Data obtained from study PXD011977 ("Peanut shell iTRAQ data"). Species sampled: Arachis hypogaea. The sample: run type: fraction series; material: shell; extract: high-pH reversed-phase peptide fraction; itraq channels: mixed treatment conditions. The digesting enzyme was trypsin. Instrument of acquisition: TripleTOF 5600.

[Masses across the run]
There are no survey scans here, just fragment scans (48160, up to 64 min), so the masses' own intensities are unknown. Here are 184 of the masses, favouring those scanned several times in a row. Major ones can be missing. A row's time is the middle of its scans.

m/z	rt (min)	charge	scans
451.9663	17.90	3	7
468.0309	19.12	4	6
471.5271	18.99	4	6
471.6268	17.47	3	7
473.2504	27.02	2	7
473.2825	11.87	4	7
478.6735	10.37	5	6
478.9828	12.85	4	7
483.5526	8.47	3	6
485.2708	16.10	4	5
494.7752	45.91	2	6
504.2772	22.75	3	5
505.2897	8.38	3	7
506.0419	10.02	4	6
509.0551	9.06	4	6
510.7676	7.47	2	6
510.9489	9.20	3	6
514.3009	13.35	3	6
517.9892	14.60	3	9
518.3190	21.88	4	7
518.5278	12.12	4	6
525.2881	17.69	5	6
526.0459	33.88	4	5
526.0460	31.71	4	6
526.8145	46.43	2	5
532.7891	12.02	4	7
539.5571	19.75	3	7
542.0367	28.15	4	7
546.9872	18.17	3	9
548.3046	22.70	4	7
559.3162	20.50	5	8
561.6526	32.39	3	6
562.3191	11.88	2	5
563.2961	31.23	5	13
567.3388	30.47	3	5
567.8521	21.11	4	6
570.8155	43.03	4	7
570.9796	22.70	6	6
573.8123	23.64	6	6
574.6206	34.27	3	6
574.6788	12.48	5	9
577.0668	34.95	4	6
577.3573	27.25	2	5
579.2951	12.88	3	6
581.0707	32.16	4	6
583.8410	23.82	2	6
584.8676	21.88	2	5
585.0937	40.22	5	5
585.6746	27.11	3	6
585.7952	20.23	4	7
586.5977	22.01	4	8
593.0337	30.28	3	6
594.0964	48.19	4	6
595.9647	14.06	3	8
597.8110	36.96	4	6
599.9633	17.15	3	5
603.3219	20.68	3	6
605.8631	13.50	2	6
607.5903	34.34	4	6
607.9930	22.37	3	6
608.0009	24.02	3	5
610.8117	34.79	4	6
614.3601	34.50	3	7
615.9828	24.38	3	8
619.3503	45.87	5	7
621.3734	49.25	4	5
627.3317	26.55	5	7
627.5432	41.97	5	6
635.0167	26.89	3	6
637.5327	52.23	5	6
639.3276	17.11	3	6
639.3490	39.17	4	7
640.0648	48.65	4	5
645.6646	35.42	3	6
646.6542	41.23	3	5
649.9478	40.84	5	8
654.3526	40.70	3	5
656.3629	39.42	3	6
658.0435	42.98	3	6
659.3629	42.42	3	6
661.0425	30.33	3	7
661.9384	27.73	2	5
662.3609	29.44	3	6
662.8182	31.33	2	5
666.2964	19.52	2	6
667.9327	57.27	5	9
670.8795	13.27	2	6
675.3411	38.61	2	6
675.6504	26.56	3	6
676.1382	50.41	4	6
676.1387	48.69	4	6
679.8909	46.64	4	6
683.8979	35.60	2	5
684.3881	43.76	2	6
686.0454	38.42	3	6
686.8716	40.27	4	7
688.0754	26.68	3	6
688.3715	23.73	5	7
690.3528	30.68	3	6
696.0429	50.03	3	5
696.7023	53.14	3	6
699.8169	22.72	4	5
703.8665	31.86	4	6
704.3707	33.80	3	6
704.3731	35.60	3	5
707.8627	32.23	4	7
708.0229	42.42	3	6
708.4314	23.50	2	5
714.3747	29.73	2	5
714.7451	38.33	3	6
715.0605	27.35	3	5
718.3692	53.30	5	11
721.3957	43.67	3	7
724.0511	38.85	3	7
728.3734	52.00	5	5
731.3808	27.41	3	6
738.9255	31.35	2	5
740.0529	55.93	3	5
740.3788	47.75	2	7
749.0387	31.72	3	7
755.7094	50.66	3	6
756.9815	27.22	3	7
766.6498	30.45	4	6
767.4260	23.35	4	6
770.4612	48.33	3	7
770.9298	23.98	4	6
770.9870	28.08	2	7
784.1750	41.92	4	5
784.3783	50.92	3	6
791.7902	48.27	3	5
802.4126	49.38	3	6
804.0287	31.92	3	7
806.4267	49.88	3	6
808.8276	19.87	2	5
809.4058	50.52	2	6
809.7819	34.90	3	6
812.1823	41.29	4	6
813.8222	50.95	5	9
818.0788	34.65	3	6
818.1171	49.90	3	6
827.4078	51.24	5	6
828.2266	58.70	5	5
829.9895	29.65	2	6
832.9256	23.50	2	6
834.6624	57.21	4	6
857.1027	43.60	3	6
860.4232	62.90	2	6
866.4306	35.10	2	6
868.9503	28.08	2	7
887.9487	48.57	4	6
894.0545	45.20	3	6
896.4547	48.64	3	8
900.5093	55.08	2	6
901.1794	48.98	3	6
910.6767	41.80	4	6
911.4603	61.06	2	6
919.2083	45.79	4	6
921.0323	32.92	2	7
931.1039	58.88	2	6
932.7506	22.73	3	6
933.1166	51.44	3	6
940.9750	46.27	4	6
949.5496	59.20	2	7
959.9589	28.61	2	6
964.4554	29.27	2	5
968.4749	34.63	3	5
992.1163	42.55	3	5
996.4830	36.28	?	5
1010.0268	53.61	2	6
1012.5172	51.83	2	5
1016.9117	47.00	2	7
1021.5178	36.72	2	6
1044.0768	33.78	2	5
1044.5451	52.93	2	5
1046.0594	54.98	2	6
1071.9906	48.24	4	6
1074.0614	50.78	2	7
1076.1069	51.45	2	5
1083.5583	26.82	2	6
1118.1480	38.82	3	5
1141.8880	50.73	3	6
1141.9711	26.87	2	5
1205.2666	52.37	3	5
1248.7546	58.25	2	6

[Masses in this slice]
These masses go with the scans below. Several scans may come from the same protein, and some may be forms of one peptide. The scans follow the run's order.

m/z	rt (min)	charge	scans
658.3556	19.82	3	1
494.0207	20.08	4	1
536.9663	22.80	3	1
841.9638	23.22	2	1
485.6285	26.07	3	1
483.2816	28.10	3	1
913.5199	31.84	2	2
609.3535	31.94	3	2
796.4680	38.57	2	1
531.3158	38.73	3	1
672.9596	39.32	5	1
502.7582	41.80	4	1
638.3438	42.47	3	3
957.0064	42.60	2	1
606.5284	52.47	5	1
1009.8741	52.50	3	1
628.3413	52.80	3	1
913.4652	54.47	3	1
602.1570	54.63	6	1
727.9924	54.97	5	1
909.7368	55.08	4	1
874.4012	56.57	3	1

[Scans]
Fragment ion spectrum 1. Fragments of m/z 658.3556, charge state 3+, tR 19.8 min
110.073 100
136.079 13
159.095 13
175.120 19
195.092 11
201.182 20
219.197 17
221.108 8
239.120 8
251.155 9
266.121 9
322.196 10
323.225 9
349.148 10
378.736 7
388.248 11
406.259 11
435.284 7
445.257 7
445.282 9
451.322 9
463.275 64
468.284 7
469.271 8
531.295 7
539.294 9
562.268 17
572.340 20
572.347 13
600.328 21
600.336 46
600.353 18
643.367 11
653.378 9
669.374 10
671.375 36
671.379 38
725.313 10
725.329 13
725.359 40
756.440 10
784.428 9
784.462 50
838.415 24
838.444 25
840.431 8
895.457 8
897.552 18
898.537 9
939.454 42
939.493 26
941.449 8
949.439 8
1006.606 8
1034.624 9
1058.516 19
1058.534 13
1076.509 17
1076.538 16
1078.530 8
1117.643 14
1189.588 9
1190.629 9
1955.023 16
Candidate sequences:
1. (itraq8)-TGHALLHTLYGQAMR (confidence 0.99)
From: Succinate dehydrogenase [ubiquinone] flavoprotein subunit, mitochondrial (Ahy_Scaffold1g106774, A0A444WS55)
Ion assignments:
* 110.07 = imm. H
* 175.12 = y1
* 349.15 = int YGQ
* 406.26 = b1
* 435.28 = a2
* 463.28 = b2
* 562.27 = y5
* 572.35 = a3
* 600.34 = b3
* 653.38 = b4-H2O
* 671.38 = b4
* 725.33 = y6
* 784.46 = b5
* 838.42 = y7
* 897.55 = b6
* 939.45 = y8
* 1006.61 = a7
* 1034.62 = b7
* 1058.52 = y9-H2O
* 1076.54 = y9
* 1117.64 = b8-H2O

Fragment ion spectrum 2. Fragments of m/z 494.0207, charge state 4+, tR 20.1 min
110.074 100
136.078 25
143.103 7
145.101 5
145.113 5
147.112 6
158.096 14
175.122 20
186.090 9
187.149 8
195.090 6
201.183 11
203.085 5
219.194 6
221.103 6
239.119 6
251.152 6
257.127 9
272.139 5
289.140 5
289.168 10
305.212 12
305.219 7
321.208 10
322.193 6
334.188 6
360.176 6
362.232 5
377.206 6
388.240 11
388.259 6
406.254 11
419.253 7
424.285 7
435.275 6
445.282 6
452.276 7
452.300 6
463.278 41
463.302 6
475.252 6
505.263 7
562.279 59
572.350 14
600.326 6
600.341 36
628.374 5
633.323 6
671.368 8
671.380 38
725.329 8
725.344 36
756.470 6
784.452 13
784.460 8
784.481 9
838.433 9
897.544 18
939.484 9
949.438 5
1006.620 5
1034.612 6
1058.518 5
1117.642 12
Same neutral mass as scan 1, at another charge and at about the same time. Recurring here: scan 1's b4, b5, b6, b7, y1, y5, y6 and y7.
Candidate sequences:
1. (itraq8)-TGHALLHTLYGQAMR (confidence 0.99)
From: Succinate dehydrogenase [ubiquinone] flavoprotein subunit, mitochondrial (Ahy_Scaffold1g106774, A0A444WS55)
Ion assignments:
* 110.07 = imm. H
* 136.08 = imm. Y
* 175.12 = y1
* 195.09 = int GH
* 203.09 = int AM
* 251.15 = int LH
* 257.13 = int GQA
* 305.21 = intact tag
* 360.18 = y3-NH3
* 406.25 = b1
* 435.28 = int HALL
* 463.28 = b2
* 505.26 = y4
* 562.28 = y5
* 572.35 = a3
* 600.33 = b14+++
* 600.34 = b3
* 671.38 = b4
* 725.34 = y6
* 756.47 = a5
* 784.46 = b5
* 838.43 = y7
* 897.54 = b6
* 939.48 = y8
* 1006.62 = a7
* 1034.61 = b7
* 1058.52 = y9-H2O
* 1117.64 = b8-H2O

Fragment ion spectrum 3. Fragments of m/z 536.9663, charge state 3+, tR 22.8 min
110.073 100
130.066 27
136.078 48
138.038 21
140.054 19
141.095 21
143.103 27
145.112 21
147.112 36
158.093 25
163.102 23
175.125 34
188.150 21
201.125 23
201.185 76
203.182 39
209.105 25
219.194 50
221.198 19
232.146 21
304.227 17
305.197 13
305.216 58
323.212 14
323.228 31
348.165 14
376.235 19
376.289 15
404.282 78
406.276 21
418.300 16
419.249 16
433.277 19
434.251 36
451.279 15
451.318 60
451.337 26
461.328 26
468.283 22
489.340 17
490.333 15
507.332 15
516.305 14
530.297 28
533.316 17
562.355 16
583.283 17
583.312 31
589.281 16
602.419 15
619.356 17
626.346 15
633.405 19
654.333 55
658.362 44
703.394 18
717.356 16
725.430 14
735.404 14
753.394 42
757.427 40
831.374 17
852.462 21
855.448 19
Candidate sequences:
1. (itraq8)-YDAVVVGAGGAGLR (confidence 0.99)
From: Succinate dehydrogenase [ubiquinone] flavoprotein subunit, mitochondrial (Ahy_Scaffold1g106774, A0A444WS55)
Ion assignments:
* 136.08 = imm. Y
* 158.09 = y1-NH3
* 468.28 = b1
* 530.30 = y6
* 583.31 = b2
* 626.35 = a3
* 654.33 = b3
* 658.36 = y8
* 735.40 = b4-H2O
* 753.39 = b4
* 757.43 = y9
* 852.46 = b5

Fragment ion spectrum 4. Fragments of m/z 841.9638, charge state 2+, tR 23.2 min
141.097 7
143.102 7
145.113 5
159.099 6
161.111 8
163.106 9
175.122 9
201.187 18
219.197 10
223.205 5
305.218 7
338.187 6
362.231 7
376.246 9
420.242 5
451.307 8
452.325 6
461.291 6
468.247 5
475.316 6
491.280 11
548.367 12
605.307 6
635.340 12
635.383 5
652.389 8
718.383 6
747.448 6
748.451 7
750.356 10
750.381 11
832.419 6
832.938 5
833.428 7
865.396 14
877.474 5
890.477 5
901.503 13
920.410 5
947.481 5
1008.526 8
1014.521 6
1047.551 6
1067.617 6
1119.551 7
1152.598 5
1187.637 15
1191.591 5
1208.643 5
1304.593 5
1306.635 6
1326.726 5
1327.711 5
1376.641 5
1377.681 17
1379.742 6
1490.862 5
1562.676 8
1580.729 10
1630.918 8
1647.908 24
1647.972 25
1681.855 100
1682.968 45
Candidate sequences:
1. (itraq8)-GITVGIVSNAEYR (confidence 0.90)
From: Haloacid dehalogenase-like hydrolase domain-containing protein 3 (Ahy_A04g020648, A0A445DI91)
Ion assignments:
* 175.12 = y1
* 305.22 = intact tag
* 338.19 = y2
* 1008.53 = y9
* 1208.64 = y11
* 1682.97 = precursor

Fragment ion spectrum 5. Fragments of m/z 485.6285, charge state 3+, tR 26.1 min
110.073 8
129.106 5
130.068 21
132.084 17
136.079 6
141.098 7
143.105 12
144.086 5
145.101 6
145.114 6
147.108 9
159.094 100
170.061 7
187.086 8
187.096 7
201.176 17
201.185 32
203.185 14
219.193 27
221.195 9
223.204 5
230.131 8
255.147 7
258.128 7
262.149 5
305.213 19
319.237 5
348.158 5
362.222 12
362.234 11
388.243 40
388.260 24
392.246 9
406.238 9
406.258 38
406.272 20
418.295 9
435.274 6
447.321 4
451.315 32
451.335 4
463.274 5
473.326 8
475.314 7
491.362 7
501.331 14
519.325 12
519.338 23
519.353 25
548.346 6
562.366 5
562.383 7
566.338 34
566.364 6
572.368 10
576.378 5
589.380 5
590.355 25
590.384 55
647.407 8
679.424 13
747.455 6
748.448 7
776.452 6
Candidate sequences:
1. (itraq8)-TIAWLDK(itraq8) (confidence 0.99)
From: Succinate dehydrogenase [ubiquinone] flavoprotein subunit, mitochondrial (Ahy_Scaffold1g106774, A0A444WS55)
Ion assignments:
* 159.09 = imm. W
* 305.21 = intact tag
* 406.26 = b1
* 451.32 = y1
* 501.33 = b2-H2O
* 519.34 = b2
* 562.38 = a3
* 566.34 = y2
* 572.37 = b3-H2O
* 590.38 = b3
* 679.42 = y3
* 776.45 = b4

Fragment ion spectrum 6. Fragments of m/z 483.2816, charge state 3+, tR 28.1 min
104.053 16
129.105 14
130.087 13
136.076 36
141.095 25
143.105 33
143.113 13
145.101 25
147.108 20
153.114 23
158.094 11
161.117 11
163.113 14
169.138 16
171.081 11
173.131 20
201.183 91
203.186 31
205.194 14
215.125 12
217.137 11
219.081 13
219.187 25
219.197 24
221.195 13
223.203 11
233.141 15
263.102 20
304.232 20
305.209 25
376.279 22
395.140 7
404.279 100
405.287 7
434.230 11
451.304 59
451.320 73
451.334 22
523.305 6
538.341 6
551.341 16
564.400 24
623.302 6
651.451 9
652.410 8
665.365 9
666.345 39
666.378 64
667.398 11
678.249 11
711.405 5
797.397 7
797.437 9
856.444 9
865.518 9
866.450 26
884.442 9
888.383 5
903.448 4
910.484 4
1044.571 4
Candidate sequences:
1. (itraq8)-VFDMSIK(itraq8) (confidence 0.95)
From: ATP synthase subunit O (Ahy_B08g091148, A0A444Y1J4)
Ion assignments:
* 104.05 = imm. M
* 305.21 = intact tag
* 376.28 = a1
* 404.28 = b1
* 451.32 = y1
* 551.34 = b2
* 564.40 = y2
* 666.38 = b3
* 866.45 = b5-H2O
* 884.44 = b5
* 1044.57 = y6

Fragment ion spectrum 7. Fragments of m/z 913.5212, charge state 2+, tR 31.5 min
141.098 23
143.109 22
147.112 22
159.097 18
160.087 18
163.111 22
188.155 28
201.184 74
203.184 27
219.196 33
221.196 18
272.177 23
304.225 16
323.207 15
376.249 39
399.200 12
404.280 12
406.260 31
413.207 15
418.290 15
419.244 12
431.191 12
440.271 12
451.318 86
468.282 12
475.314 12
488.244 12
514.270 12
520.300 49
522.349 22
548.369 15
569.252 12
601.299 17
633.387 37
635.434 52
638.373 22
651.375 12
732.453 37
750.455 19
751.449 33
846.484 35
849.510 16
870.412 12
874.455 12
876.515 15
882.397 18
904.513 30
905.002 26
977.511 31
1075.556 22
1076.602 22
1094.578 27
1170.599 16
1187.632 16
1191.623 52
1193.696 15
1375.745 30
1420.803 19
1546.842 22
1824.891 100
Candidate sequences:
1. (itraq8)-TNIVNMVDIAK(itraq8) (confidence 0.99)
From: Methionyl-tRNA formyltransferase (Ahy_B05g074422, A0A444YZ54)
Ion assignments:
* 406.26 = b1
* 451.32 = y1
* 520.30 = b2
* 522.35 = y2
* 633.39 = b3
* 635.43 = y3
* 732.45 = b4
* 750.46 = y4
* 846.48 = b5
* 904.51 = precursor-H2O++
* 905.00 = precursor-NH3++
* 1076.60 = b7
* 1191.62 = b8
* 1193.70 = y8
* 1375.75 = b10
* 1420.80 = y10

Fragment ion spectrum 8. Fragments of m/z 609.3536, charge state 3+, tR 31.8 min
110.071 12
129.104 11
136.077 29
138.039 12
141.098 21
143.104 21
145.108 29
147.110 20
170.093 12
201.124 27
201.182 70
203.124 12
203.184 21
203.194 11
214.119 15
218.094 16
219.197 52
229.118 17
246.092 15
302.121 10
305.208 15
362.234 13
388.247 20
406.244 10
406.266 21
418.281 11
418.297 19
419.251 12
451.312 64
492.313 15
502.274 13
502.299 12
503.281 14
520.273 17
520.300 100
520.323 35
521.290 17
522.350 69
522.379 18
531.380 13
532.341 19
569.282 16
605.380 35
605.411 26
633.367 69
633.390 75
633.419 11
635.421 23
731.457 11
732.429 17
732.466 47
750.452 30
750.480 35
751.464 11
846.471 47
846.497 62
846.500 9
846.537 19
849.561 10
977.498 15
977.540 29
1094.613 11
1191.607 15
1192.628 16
Same neutral mass as scan 7, in a different charge state and at about the same time. Recurring here: scan 7's b1, b2, b3, b4, b5, y1 and y2.
Candidate sequences:
1. (itraq8)-TNIVNMVDIAK(itraq8) (confidence 0.99)
From: Methionyl-tRNA formyltransferase (Ahy_B05g074422, A0A444YZ54)
Ion assignments:
* 406.27 = b1
* 451.31 = y1
* 492.31 = a2
* 502.30 = b2-H2O
* 503.28 = b2-NH3
* 520.30 = b2
* 522.35 = y2
* 633.39 = b3
* 732.47 = b4
* 750.48 = y4
* 846.50 = b5
* 977.54 = b6
* 1094.61 = y7

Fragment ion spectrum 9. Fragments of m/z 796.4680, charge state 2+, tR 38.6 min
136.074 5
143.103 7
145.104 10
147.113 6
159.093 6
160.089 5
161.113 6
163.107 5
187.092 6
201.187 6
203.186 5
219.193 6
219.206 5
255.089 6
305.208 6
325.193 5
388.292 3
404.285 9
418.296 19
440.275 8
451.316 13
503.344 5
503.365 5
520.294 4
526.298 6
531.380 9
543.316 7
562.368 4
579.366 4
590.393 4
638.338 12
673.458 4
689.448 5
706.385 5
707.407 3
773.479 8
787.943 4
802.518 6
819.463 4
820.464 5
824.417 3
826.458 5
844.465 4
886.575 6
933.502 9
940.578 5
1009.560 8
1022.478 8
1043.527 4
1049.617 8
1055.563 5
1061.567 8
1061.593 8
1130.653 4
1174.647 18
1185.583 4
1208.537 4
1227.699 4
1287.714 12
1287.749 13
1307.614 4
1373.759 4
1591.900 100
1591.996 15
Candidate sequences:
1. (itraq8)-LIQNLYPALSR (confidence 0.99)
From: glutamate dehydrogenase [NAD(P)(+)] (Ahy_B10g106157, A0A444X9X5)
Ion assignments:
* 136.07 = imm. Y
* 305.21 = intact tag
* 418.30 = b1
* 526.30 = y5-NH3
* 531.38 = b2
* 543.32 = y5
* 706.39 = y6
* 773.48 = b4
* 819.46 = y7
* 886.58 = b5
* 933.50 = y8
* 1049.62 = b6
* 1061.57 = y9
* 1174.65 = y10

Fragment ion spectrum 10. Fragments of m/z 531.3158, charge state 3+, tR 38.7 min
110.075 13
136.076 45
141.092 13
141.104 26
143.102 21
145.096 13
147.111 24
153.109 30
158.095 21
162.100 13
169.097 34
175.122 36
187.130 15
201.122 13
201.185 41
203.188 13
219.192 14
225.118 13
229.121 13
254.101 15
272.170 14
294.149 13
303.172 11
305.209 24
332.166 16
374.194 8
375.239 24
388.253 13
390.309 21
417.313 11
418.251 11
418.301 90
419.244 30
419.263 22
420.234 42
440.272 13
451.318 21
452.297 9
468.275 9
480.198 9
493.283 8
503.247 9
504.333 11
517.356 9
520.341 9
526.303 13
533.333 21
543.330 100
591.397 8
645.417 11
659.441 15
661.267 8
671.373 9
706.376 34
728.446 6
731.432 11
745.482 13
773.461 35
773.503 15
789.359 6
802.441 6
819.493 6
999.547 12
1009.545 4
Candidate sequences:
1. (itraq8)-LIQNLYPALSR (confidence 0.99)
From: glutamate dehydrogenase [NAD(P)(+)] (Ahy_B10g106157, A0A444X9X5)
Ion assignments:
* 136.08 = imm. Y
* 158.10 = y1-NH3
* 175.12 = y1
* 272.17 = y5++
* 332.17 = int YPA
* 375.24 = y3
* 390.31 = a1
* 418.30 = b1
* 526.30 = y5-NH3
* 543.33 = y5
* 659.44 = b3
* 706.38 = y6
* 773.50 = b4
* 802.44 = y7-NH3
* 819.49 = y7

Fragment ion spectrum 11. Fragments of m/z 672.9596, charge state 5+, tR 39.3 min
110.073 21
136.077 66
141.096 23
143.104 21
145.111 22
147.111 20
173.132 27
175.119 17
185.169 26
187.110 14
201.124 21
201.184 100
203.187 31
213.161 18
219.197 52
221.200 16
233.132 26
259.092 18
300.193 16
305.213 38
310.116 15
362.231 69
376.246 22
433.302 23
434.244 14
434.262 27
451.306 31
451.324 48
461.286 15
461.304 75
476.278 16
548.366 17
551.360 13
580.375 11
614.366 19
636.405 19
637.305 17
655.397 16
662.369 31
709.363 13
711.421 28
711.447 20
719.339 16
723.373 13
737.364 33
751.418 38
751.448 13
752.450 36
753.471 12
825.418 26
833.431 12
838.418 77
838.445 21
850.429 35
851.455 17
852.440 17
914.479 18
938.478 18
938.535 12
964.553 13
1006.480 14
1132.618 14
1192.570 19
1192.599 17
Candidate sequences:
1. (itraq8)-GVFDDVSLVLVGDHGMVGTC(cam)DK(itraq8)K(itraq8) (confidence 0.60)
2. other (confidence 0.40)
From: Uncharacterized protein (Ahy_A05g023369, A0A445D3G2), if the peptide is right
Ion assignments:
* 110.07 = imm. H
* 305.21 = intact tag
* 362.23 = b1
* 433.30 = a2
* 451.32 = y1
* 461.30 = b2
* 580.38 = a3
* 838.42 = b5

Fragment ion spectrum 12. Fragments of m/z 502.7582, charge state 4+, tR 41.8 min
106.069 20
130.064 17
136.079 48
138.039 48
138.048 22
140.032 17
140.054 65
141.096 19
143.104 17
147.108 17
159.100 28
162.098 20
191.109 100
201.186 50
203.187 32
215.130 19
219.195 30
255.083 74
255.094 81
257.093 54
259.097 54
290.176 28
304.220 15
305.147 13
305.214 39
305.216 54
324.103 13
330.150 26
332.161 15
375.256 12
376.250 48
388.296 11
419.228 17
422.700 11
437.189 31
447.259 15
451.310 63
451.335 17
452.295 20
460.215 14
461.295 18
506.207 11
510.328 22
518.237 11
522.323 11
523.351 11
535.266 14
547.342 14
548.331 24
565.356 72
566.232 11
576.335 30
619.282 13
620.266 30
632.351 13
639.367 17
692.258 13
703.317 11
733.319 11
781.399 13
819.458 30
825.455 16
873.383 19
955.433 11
Candidate sequences: none found

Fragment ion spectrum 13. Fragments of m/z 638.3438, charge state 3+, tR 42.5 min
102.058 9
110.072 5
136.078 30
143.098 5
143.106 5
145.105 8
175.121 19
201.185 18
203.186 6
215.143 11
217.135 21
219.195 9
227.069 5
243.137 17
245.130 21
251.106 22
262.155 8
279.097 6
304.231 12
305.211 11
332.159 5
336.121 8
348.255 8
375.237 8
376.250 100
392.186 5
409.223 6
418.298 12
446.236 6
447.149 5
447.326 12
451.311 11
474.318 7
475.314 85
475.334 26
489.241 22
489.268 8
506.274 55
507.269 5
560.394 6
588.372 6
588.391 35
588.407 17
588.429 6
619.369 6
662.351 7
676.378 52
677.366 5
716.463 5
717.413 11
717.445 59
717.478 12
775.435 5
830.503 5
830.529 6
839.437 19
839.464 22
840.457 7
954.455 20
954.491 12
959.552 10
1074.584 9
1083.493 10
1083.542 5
Candidate sequences:
1. (itraq8)-AVIELEN(deam)YGLPFSR (confidence 0.98)
From: Succinate dehydrogenase [ubiquinone] flavoprotein subunit, mitochondrial (Ahy_Scaffold1g106774, A0A444WS55)
Ion assignments:
* 136.08 = imm. Y
* 175.12 = y1
* 245.13 = y4-NH3++
* 262.16 = y2
* 279.10 = int N(deam)Y
* 305.21 = intact tag
* 332.16 = int PFS
* 336.12 = int N(deam)YG
* 348.26 = a1
* 376.25 = b1
* 392.19 = y3-NH3
* 409.22 = y3
* 447.33 = a2
* 475.31 = b2
* 489.24 = y4-NH3
* 506.27 = y4
* 588.41 = b3
* 676.38 = y6
* 717.45 = b4
* 830.53 = b5
* 839.44 = y7
* 954.46 = y8
* 1074.58 = b7
* 1083.49 = y9

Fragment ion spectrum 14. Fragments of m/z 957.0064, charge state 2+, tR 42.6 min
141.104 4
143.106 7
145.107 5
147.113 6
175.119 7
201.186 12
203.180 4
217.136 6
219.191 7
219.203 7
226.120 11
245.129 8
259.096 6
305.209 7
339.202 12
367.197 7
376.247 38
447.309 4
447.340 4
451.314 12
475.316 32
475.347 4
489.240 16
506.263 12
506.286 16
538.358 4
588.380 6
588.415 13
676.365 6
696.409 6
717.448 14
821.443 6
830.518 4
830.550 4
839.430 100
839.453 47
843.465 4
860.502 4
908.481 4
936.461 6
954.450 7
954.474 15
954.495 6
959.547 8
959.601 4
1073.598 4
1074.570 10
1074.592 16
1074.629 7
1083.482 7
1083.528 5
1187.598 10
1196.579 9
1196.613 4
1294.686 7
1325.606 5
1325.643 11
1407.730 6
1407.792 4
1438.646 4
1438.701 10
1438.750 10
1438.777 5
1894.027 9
The same neutral mass as scan 13, at another charge and at about the same time. Recurring here: scan 13's b4, b5, b7, y1, y4, y6, y7 and y8.
Candidate sequences:
1. (itraq8)-AVIELEN(deam)YGLPFSR (confidence 0.99)
From: Succinate dehydrogenase [ubiquinone] flavoprotein subunit, mitochondrial (Ahy_Scaffold1g106774, A0A444WS55)
Ion assignments:
* 175.12 = y1
* 245.13 = y2-NH3
* 305.21 = intact tag
* 376.25 = b1
* 475.32 = b2
* 489.24 = y4-NH3
* 506.26 = y4
* 676.37 = y6
* 717.45 = b4
* 821.44 = y7-H2O
* 830.52 = b5
* 839.43 = y7
* 936.46 = y8-H2O
* 954.47 = y8
* 959.55 = b6
* 1074.59 = b7
* 1083.53 = y9
* 1196.58 = y10
* 1294.69 = b9
* 1325.64 = y11
* 1407.79 = b10
* 1438.70 = y12

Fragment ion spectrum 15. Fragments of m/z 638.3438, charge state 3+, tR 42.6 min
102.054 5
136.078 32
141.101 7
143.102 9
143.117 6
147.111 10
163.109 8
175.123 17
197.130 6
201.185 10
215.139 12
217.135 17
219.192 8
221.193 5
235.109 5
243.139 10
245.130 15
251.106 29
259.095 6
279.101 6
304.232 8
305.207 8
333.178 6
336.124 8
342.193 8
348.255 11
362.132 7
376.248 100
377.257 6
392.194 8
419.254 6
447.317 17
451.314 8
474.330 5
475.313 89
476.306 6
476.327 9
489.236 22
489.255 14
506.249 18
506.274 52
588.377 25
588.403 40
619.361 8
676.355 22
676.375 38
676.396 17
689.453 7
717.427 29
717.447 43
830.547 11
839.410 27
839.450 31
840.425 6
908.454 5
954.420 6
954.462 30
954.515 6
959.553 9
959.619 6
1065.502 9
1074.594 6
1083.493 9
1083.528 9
The same precursor as scan 13 and at about the same time. Recurring here: scan 13's b3, b4, b7, y4, y6, y7, y8 and y9.
Candidate sequences:
1. (itraq8)-AVIELEN(deam)YGLPFSR (confidence 0.99)
From: Succinate dehydrogenase [ubiquinone] flavoprotein subunit, mitochondrial (Ahy_Scaffold1g106774, A0A444WS55)
Ion assignments:
* 102.05 = imm. E
* 136.08 = imm. Y
* 235.11 = int FS
* 245.13 = y4-NH3++
* 348.26 = a1
* 376.25 = b1
* 392.19 = y3-NH3
* 447.32 = a2
* 475.31 = b2
* 489.24 = y4-NH3
* 506.27 = y4
* 588.40 = b3
* 619.36 = y5
* 676.38 = y6
* 717.45 = b4
* 839.45 = y7
* 954.46 = y8
* 959.55 = b6
* 1065.50 = y9-H2O
* 1074.59 = b7
* 1083.49 = y9

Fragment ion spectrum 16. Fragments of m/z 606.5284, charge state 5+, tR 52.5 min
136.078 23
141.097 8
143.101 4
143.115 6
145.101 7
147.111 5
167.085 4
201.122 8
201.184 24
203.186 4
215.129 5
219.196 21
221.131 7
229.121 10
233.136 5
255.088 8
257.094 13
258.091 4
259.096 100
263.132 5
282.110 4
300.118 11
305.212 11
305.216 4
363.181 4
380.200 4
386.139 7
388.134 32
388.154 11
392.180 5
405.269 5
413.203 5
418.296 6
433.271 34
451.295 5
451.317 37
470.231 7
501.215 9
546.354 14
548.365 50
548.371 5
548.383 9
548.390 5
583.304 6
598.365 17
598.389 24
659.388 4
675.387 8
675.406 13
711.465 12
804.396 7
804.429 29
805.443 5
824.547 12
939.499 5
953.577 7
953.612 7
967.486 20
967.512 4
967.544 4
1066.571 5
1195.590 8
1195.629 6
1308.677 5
Candidate sequences:
1. (itraq8)-QLEEYVEIPSDIGITFNVQPK(itraq8) at M+1 (confidence 0.75)
2. (itraq8)-QLEEYVEIPSDIGITFN(deam)VQPK(itraq8) (confidence 0.15)
3. other (confidence 0.10)
From: 2,3-bisphosphoglycerate-independent phosphoglycerate mutase (Ahy_A04g018609, A0A445DE35)
Ion assignments under the best match:
* 136.08 = imm. Y
* 282.11 = int PSD-H2O
* 300.12 = int PSD
* 305.21 = intact tag
* 392.18 = int EYV
* 405.27 = a1
* 413.20 = int IPSD
* 433.27 = b1
* 451.32 = y1
* 546.35 = b2
* 548.37 = y2
* 583.30 = int PSDIGI
* 675.41 = b3
* 804.43 = b4
* 967.51 = b5
* 1066.57 = b6
* 1195.63 = b7
* 1308.68 = b8

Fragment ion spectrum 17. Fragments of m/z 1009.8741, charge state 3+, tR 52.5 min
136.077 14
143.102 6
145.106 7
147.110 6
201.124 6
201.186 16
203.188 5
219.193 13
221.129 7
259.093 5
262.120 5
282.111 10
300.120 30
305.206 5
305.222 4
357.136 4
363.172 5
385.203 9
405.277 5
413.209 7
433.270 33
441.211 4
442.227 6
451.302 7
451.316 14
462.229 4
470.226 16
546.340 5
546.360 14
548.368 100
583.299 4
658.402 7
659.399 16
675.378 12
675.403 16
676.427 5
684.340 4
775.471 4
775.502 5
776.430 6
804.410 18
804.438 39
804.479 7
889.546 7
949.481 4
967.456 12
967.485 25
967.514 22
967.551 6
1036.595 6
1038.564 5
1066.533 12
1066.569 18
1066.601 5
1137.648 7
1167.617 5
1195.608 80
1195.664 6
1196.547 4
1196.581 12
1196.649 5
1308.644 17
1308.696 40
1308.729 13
Candidate sequences:
1. (itraq8)-QLEEYVEIPSDIGITFNVQPK(itraq8) (confidence 0.99)
From: 2,3-bisphosphoglycerate-independent phosphoglycerate mutase (Ahy_A04g018609, A0A445DE35)
Ion assignments:
* 136.08 = imm. Y
* 259.09 = int EE
* 262.12 = int FN
* 300.12 = int PSD
* 405.28 = a1
* 433.27 = b1
* 451.32 = y1
* 470.23 = int PSDIG
* 546.36 = b2
* 548.37 = y2
* 659.40 = y3-NH3
* 675.40 = b3
* 676.43 = y3
* 775.50 = y4
* 804.44 = b4
* 889.55 = y5
* 949.48 = b5-H2O
* 967.51 = b5
* 1036.60 = y6
* 1066.57 = b6
* 1137.65 = y7
* 1167.62 = a7
* 1195.61 = b7
* 1308.70 = b8

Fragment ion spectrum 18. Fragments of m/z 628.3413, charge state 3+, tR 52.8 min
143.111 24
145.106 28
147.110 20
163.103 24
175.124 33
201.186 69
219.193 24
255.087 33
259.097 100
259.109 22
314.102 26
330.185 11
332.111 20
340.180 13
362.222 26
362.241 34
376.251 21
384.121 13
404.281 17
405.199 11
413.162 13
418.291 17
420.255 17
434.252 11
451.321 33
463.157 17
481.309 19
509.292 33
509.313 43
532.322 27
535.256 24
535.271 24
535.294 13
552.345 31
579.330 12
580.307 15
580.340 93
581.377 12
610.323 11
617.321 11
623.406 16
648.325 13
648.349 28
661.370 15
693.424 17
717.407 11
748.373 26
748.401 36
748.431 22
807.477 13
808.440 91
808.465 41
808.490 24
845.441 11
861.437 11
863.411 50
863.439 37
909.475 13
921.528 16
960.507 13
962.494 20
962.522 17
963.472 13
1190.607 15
Candidate sequences:
1. (itraq8)-GFAIDIVDSEMILR (confidence 0.99)
From: Oil body-associated protein 2B (Ahy_B10g100552, A0A444WX33)
Ion assignments:
* 332.11 = int DSE
* 481.31 = a2
* 532.32 = y4
* 552.35 = a3
* 580.34 = b3
* 661.37 = y5
* 693.42 = b4
* 748.40 = y6
* 808.44 = b5
* 863.44 = y7
* 921.53 = b6
* 962.49 = y8
* 1190.61 = y10

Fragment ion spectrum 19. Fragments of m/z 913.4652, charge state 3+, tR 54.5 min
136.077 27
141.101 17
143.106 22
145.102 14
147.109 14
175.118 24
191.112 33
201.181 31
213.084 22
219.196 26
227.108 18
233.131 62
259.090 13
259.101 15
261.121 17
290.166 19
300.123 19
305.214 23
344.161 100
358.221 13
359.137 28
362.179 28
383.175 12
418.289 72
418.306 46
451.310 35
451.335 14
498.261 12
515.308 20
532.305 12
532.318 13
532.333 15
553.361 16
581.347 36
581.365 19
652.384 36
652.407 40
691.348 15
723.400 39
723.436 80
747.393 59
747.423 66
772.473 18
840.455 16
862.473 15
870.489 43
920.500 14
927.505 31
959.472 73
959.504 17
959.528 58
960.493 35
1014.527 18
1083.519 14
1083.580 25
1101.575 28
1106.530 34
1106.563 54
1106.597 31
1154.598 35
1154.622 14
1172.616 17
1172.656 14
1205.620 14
Candidate sequences:
1. (itraq8)-IYAAFGSSAPYTVFPDSQPFLR (confidence 0.99)
From: Haloacid dehalogenase-like hydrolase domain-containing protein 3 (Ahy_A04g020648, A0A445DI91)
Ion assignments:
* 136.08 = imm. Y
* 175.12 = y1
* 418.29 = b1
* 515.31 = y4-NH3
* 532.32 = y4
* 553.36 = a2
* 581.37 = b2
* 652.41 = b3
* 723.44 = b4
* 747.42 = y6
* 870.49 = b5
* 959.50 = y8
* 1083.58 = b8-H2O
* 1101.58 = b8
* 1106.56 = y9
* 1154.62 = b9-H2O
* 1172.62 = b9
* 1205.62 = y10

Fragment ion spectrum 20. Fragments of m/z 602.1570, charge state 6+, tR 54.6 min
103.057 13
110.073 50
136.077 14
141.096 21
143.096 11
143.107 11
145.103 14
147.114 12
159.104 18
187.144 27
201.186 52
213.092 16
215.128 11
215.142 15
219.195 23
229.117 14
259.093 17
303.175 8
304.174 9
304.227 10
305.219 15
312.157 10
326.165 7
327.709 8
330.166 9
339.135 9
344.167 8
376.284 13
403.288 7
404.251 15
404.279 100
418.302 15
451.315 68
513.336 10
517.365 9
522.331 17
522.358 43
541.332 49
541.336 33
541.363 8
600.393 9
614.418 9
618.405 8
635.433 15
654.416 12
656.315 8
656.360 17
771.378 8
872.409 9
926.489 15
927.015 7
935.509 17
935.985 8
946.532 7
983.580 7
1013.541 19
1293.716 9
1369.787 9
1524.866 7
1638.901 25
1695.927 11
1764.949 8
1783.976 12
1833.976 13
Candidate sequences:
1. (itraq8)-VHILTDGRDVLDGSSVGFVETLENDLAK(itraq8) (confidence 0.90)
From: 2,3-bisphosphoglycerate-independent phosphoglycerate mutase (Ahy_A04g018609, A0A445DE35)
Ion assignments:
* 110.07 = imm. H
* 229.12 = int LD
* 327.71 = b3++
* 330.17 = int LTD
* 376.28 = a1
* 404.28 = b1
* 451.32 = y1
* 513.34 = a2
* 522.36 = y2
* 541.34 = b2
* 618.41 = y3-NH3
* 635.43 = y3
* 654.42 = b3
* 656.36 = b9++
* 926.49 = b15-H2O++
* 935.51 = b15++
* 983.58 = b6
* 1013.54 = b17++
* 1293.72 = b9-H2O
* 1638.90 = b12
* 1695.93 = b13
* 1764.95 = b14-H2O

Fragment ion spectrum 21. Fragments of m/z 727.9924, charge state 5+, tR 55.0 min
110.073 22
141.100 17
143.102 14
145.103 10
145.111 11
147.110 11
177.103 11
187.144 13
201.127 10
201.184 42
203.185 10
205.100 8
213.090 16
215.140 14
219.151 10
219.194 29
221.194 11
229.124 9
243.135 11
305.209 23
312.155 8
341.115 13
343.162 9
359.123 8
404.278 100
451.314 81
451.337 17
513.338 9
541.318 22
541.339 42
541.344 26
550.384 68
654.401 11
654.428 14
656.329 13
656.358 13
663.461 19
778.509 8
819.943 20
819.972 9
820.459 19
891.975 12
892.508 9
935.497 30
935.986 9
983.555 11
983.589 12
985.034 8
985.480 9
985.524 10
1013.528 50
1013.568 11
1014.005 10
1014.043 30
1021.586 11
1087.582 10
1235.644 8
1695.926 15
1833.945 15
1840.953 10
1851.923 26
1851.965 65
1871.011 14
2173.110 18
Candidate sequences:
1. (itraq8)-VHILTDGRDVLDGSSVGFVETLENDLVK(itraq8) (confidence 0.99)
From: a variant or close relative of 2,3-bisphosphoglycerate-independent phosphoglycerate mutase (Ahy_A04g018609, A0A445DE35)
Ion assignments:
* 110.07 = imm. H
* 187.14 = int LT-CO
* 215.14 = int LT
* 243.14 = int LE
* 305.21 = intact tag
* 343.16 = int NDL
* 404.28 = b1
* 451.31 = y1
* 513.34 = a2
* 541.34 = b2
* 550.38 = y2
* 654.43 = b3
* 656.36 = b9++
* 663.46 = y3
* 778.51 = y4
* 819.97 = b12++
* 891.98 = b14++
* 935.50 = b15++
* 983.59 = b6
* 985.03 = b16++
* 1013.53 = b17++
* 1021.59 = y6
* 1695.93 = b13
* 1851.97 = b15-H2O

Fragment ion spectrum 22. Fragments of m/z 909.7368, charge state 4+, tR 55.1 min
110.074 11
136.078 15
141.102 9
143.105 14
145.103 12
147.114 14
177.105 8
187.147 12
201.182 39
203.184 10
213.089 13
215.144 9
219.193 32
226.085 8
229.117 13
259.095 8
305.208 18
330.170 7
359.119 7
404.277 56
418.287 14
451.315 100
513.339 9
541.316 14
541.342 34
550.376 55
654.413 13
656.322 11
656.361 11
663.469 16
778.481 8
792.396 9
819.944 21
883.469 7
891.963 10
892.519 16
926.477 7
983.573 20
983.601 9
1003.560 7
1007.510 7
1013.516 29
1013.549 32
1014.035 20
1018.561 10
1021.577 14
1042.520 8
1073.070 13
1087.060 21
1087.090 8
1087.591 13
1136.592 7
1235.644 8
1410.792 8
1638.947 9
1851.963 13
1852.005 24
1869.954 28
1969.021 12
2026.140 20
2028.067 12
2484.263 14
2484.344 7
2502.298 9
The same neutral mass as scan 21, at another charge and at about the same time. Shared peaks include that scan's b6, b9++, b14++, b17++, y1, y2, y3 and y6.
Candidate sequences:
1. (itraq8)-VHILTDGRDVLDGSSVGFVETLENDLVK(itraq8) (confidence 0.99)
From: a variant or close relative of 2,3-bisphosphoglycerate-independent phosphoglycerate mutase (Ahy_A04g018609, A0A445DE35)
Ion assignments:
* 229.12 = int LD
* 305.21 = intact tag
* 359.12 = int END
* 404.28 = b1
* 451.32 = y1
* 513.34 = a2
* 541.34 = b2
* 550.38 = y2
* 654.41 = b3
* 656.36 = b9++
* 663.47 = y3
* 778.48 = y4
* 819.94 = b12++
* 883.47 = b14-NH3++
* 891.96 = b14++
* 892.52 = y5
* 926.48 = b15-H2O++
* 983.57 = b6
* 1003.56 = y6-H2O
* 1013.55 = b17++
* 1021.58 = y6
* 1087.09 = b18++
* 1087.59 = b18++ isotope
* 1136.59 = b19++
* 1410.79 = b10
* 1852.01 = b15-H2O
* 1869.95 = b15
* 1969.02 = b16
* 2484.34 = b21-H2O
* 2502.30 = b21

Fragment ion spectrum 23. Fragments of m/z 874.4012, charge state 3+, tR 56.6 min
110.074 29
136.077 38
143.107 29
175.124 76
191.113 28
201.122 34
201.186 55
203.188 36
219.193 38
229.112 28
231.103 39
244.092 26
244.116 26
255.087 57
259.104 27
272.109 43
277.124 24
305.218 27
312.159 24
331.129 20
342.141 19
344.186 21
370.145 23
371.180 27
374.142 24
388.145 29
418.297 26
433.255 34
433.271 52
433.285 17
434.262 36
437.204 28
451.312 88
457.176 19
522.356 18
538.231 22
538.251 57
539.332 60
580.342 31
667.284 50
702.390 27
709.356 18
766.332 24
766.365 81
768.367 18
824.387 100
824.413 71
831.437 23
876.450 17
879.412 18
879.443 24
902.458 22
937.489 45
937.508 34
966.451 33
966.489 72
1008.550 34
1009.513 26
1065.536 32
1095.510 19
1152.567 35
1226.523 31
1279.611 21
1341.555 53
Candidate sequences:
1. (itraq8)-QFEDLAGSQDMESIVETMMR (confidence 0.99)
From: Uncharacterized protein (Ahy_A08g037455, A0A445BR19)
Ion assignments:
* 388.15 = int GSQD
* 433.27 = b1
* 437.20 = y3
* 538.25 = y4
* 580.34 = b2
* 667.28 = y5
* 766.37 = y6
* 824.41 = b4
* 879.44 = y7
* 937.49 = b5
* 966.49 = y8
* 1008.55 = b6
* 1065.54 = b7
* 1095.51 = y9
* 1152.57 = b8

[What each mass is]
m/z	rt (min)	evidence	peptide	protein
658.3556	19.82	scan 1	(itraq8)-TGHALLHTLYGQAMR	Succinate dehydrogenase [ubiquinone] flavoprotein subunit, mitochondrial (A0A444WS55)
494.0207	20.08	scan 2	(itraq8)-TGHALLHTLYGQAMR	Succinate dehydrogenase [ubiquinone] flavoprotein subunit, mitochondrial (A0A444WS55)
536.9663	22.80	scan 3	(itraq8)-YDAVVVGAGGAGLR	Succinate dehydrogenase [ubiquinone] flavoprotein subunit, mitochondrial (A0A444WS55)
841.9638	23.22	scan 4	(itraq8)-GITVGIVSNAEYR	Haloacid dehalogenase-like hydrolase domain-containing protein 3 (A0A445DI91)
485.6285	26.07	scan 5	(itraq8)-TIAWLDK(itraq8)	Succinate dehydrogenase [ubiquinone] flavoprotein subunit, mitochondrial (A0A444WS55)
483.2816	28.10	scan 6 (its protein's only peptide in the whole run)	(itraq8)-VFDMSIK(itraq8)	ATP synthase subunit O (A0A444Y1J4) (rests on one peptide)
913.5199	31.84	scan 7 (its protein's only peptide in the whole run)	(itraq8)-TNIVNMVDIAK(itraq8)	Methionyl-tRNA formyltransferase (A0A444YZ54) (rests on one peptide)
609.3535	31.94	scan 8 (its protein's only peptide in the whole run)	(itraq8)-TNIVNMVDIAK(itraq8)	Methionyl-tRNA formyltransferase (A0A444YZ54) (rests on one peptide)
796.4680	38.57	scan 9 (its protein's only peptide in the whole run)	(itraq8)-LIQNLYPALSR	glutamate dehydrogenase [NAD(P)(+)] (A0A444X9X5) (rests on one peptide)
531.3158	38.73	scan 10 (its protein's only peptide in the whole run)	(itraq8)-LIQNLYPALSR	glutamate dehydrogenase [NAD(P)(+)] (A0A444X9X5) (rests on one peptide)
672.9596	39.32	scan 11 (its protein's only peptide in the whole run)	(itraq8)-GVFDDVSLVLVGDHGMVGTC(cam)DK(itraq8)K(itraq8) (uncertain)	Uncharacterized protein (A0A445D3G2), if the peptide is right (rests on one peptide)
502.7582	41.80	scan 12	not assigned	-
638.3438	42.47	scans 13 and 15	(itraq8)-AVIELEN(deam)YGLPFSR	Succinate dehydrogenase [ubiquinone] flavoprotein subunit, mitochondrial (A0A444WS55)
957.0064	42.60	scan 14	(itraq8)-AVIELEN(deam)YGLPFSR	Succinate dehydrogenase [ubiquinone] flavoprotein subunit, mitochondrial (A0A444WS55)
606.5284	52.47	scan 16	(itraq8)-QLEEYVEIPSDIGITFNVQPK(itraq8) at M+1 (modification uncertain)	2,3-bisphosphoglycerate-independent phosphoglycerate mutase (A0A445DE35)
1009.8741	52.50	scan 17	(itraq8)-QLEEYVEIPSDIGITFNVQPK(itraq8)	2,3-bisphosphoglycerate-independent phosphoglycerate mutase (A0A445DE35)
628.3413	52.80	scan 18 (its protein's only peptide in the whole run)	(itraq8)-GFAIDIVDSEMILR	Oil body-associated protein 2B (A0A444WX33) (rests on one peptide)
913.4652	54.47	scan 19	(itraq8)-IYAAFGSSAPYTVFPDSQPFLR	Haloacid dehalogenase-like hydrolase domain-containing protein 3 (A0A445DI91)
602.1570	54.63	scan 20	(itraq8)-VHILTDGRDVLDGSSVGFVETLENDLAK(itraq8)	2,3-bisphosphoglycerate-independent phosphoglycerate mutase (A0A445DE35)
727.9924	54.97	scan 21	(itraq8)-VHILTDGRDVLDGSSVGFVETLENDLVK(itraq8)	a variant or close relative of 2,3-bisphosphoglycerate-independent phosphoglycerate mutase (A0A445DE35)
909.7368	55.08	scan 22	(itraq8)-VHILTDGRDVLDGSSVGFVETLENDLVK(itraq8)	a variant or close relative of 2,3-bisphosphoglycerate-independent phosphoglycerate mutase (A0A445DE35)
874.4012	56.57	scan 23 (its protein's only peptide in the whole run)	(itraq8)-QFEDLAGSQDMESIVETMMR	Uncharacterized protein (A0A445BR19) (rests on one peptide)

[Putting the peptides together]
- Scans 1, 2, 3, 5, 13, 14 and 15: 4 peptides of Succinate dehydrogenase [ubiquinone] flavoprotein subunit, mitochondrial (Ahy_Scaffold1g106774, A0A444WS55). These scans cover residues 47-60, 134-147, 181-195 and 482-488 of its 634 residues.
- Scans 4 and 19: 2 peptides of Haloacid dehalogenase-like hydrolase domain-containing protein 3 (Ahy_A04g020648, A0A445DI91). These scans cover residues 103-124 and 130-142 of its 253 residues.
- Scans 16, 17, 20, 21 and 22: 3 peptides of 2,3-bisphosphoglycerate-independent phosphoglycerate mutase (Ahy_A04g018609, A0A445DE35) or of its close relatives.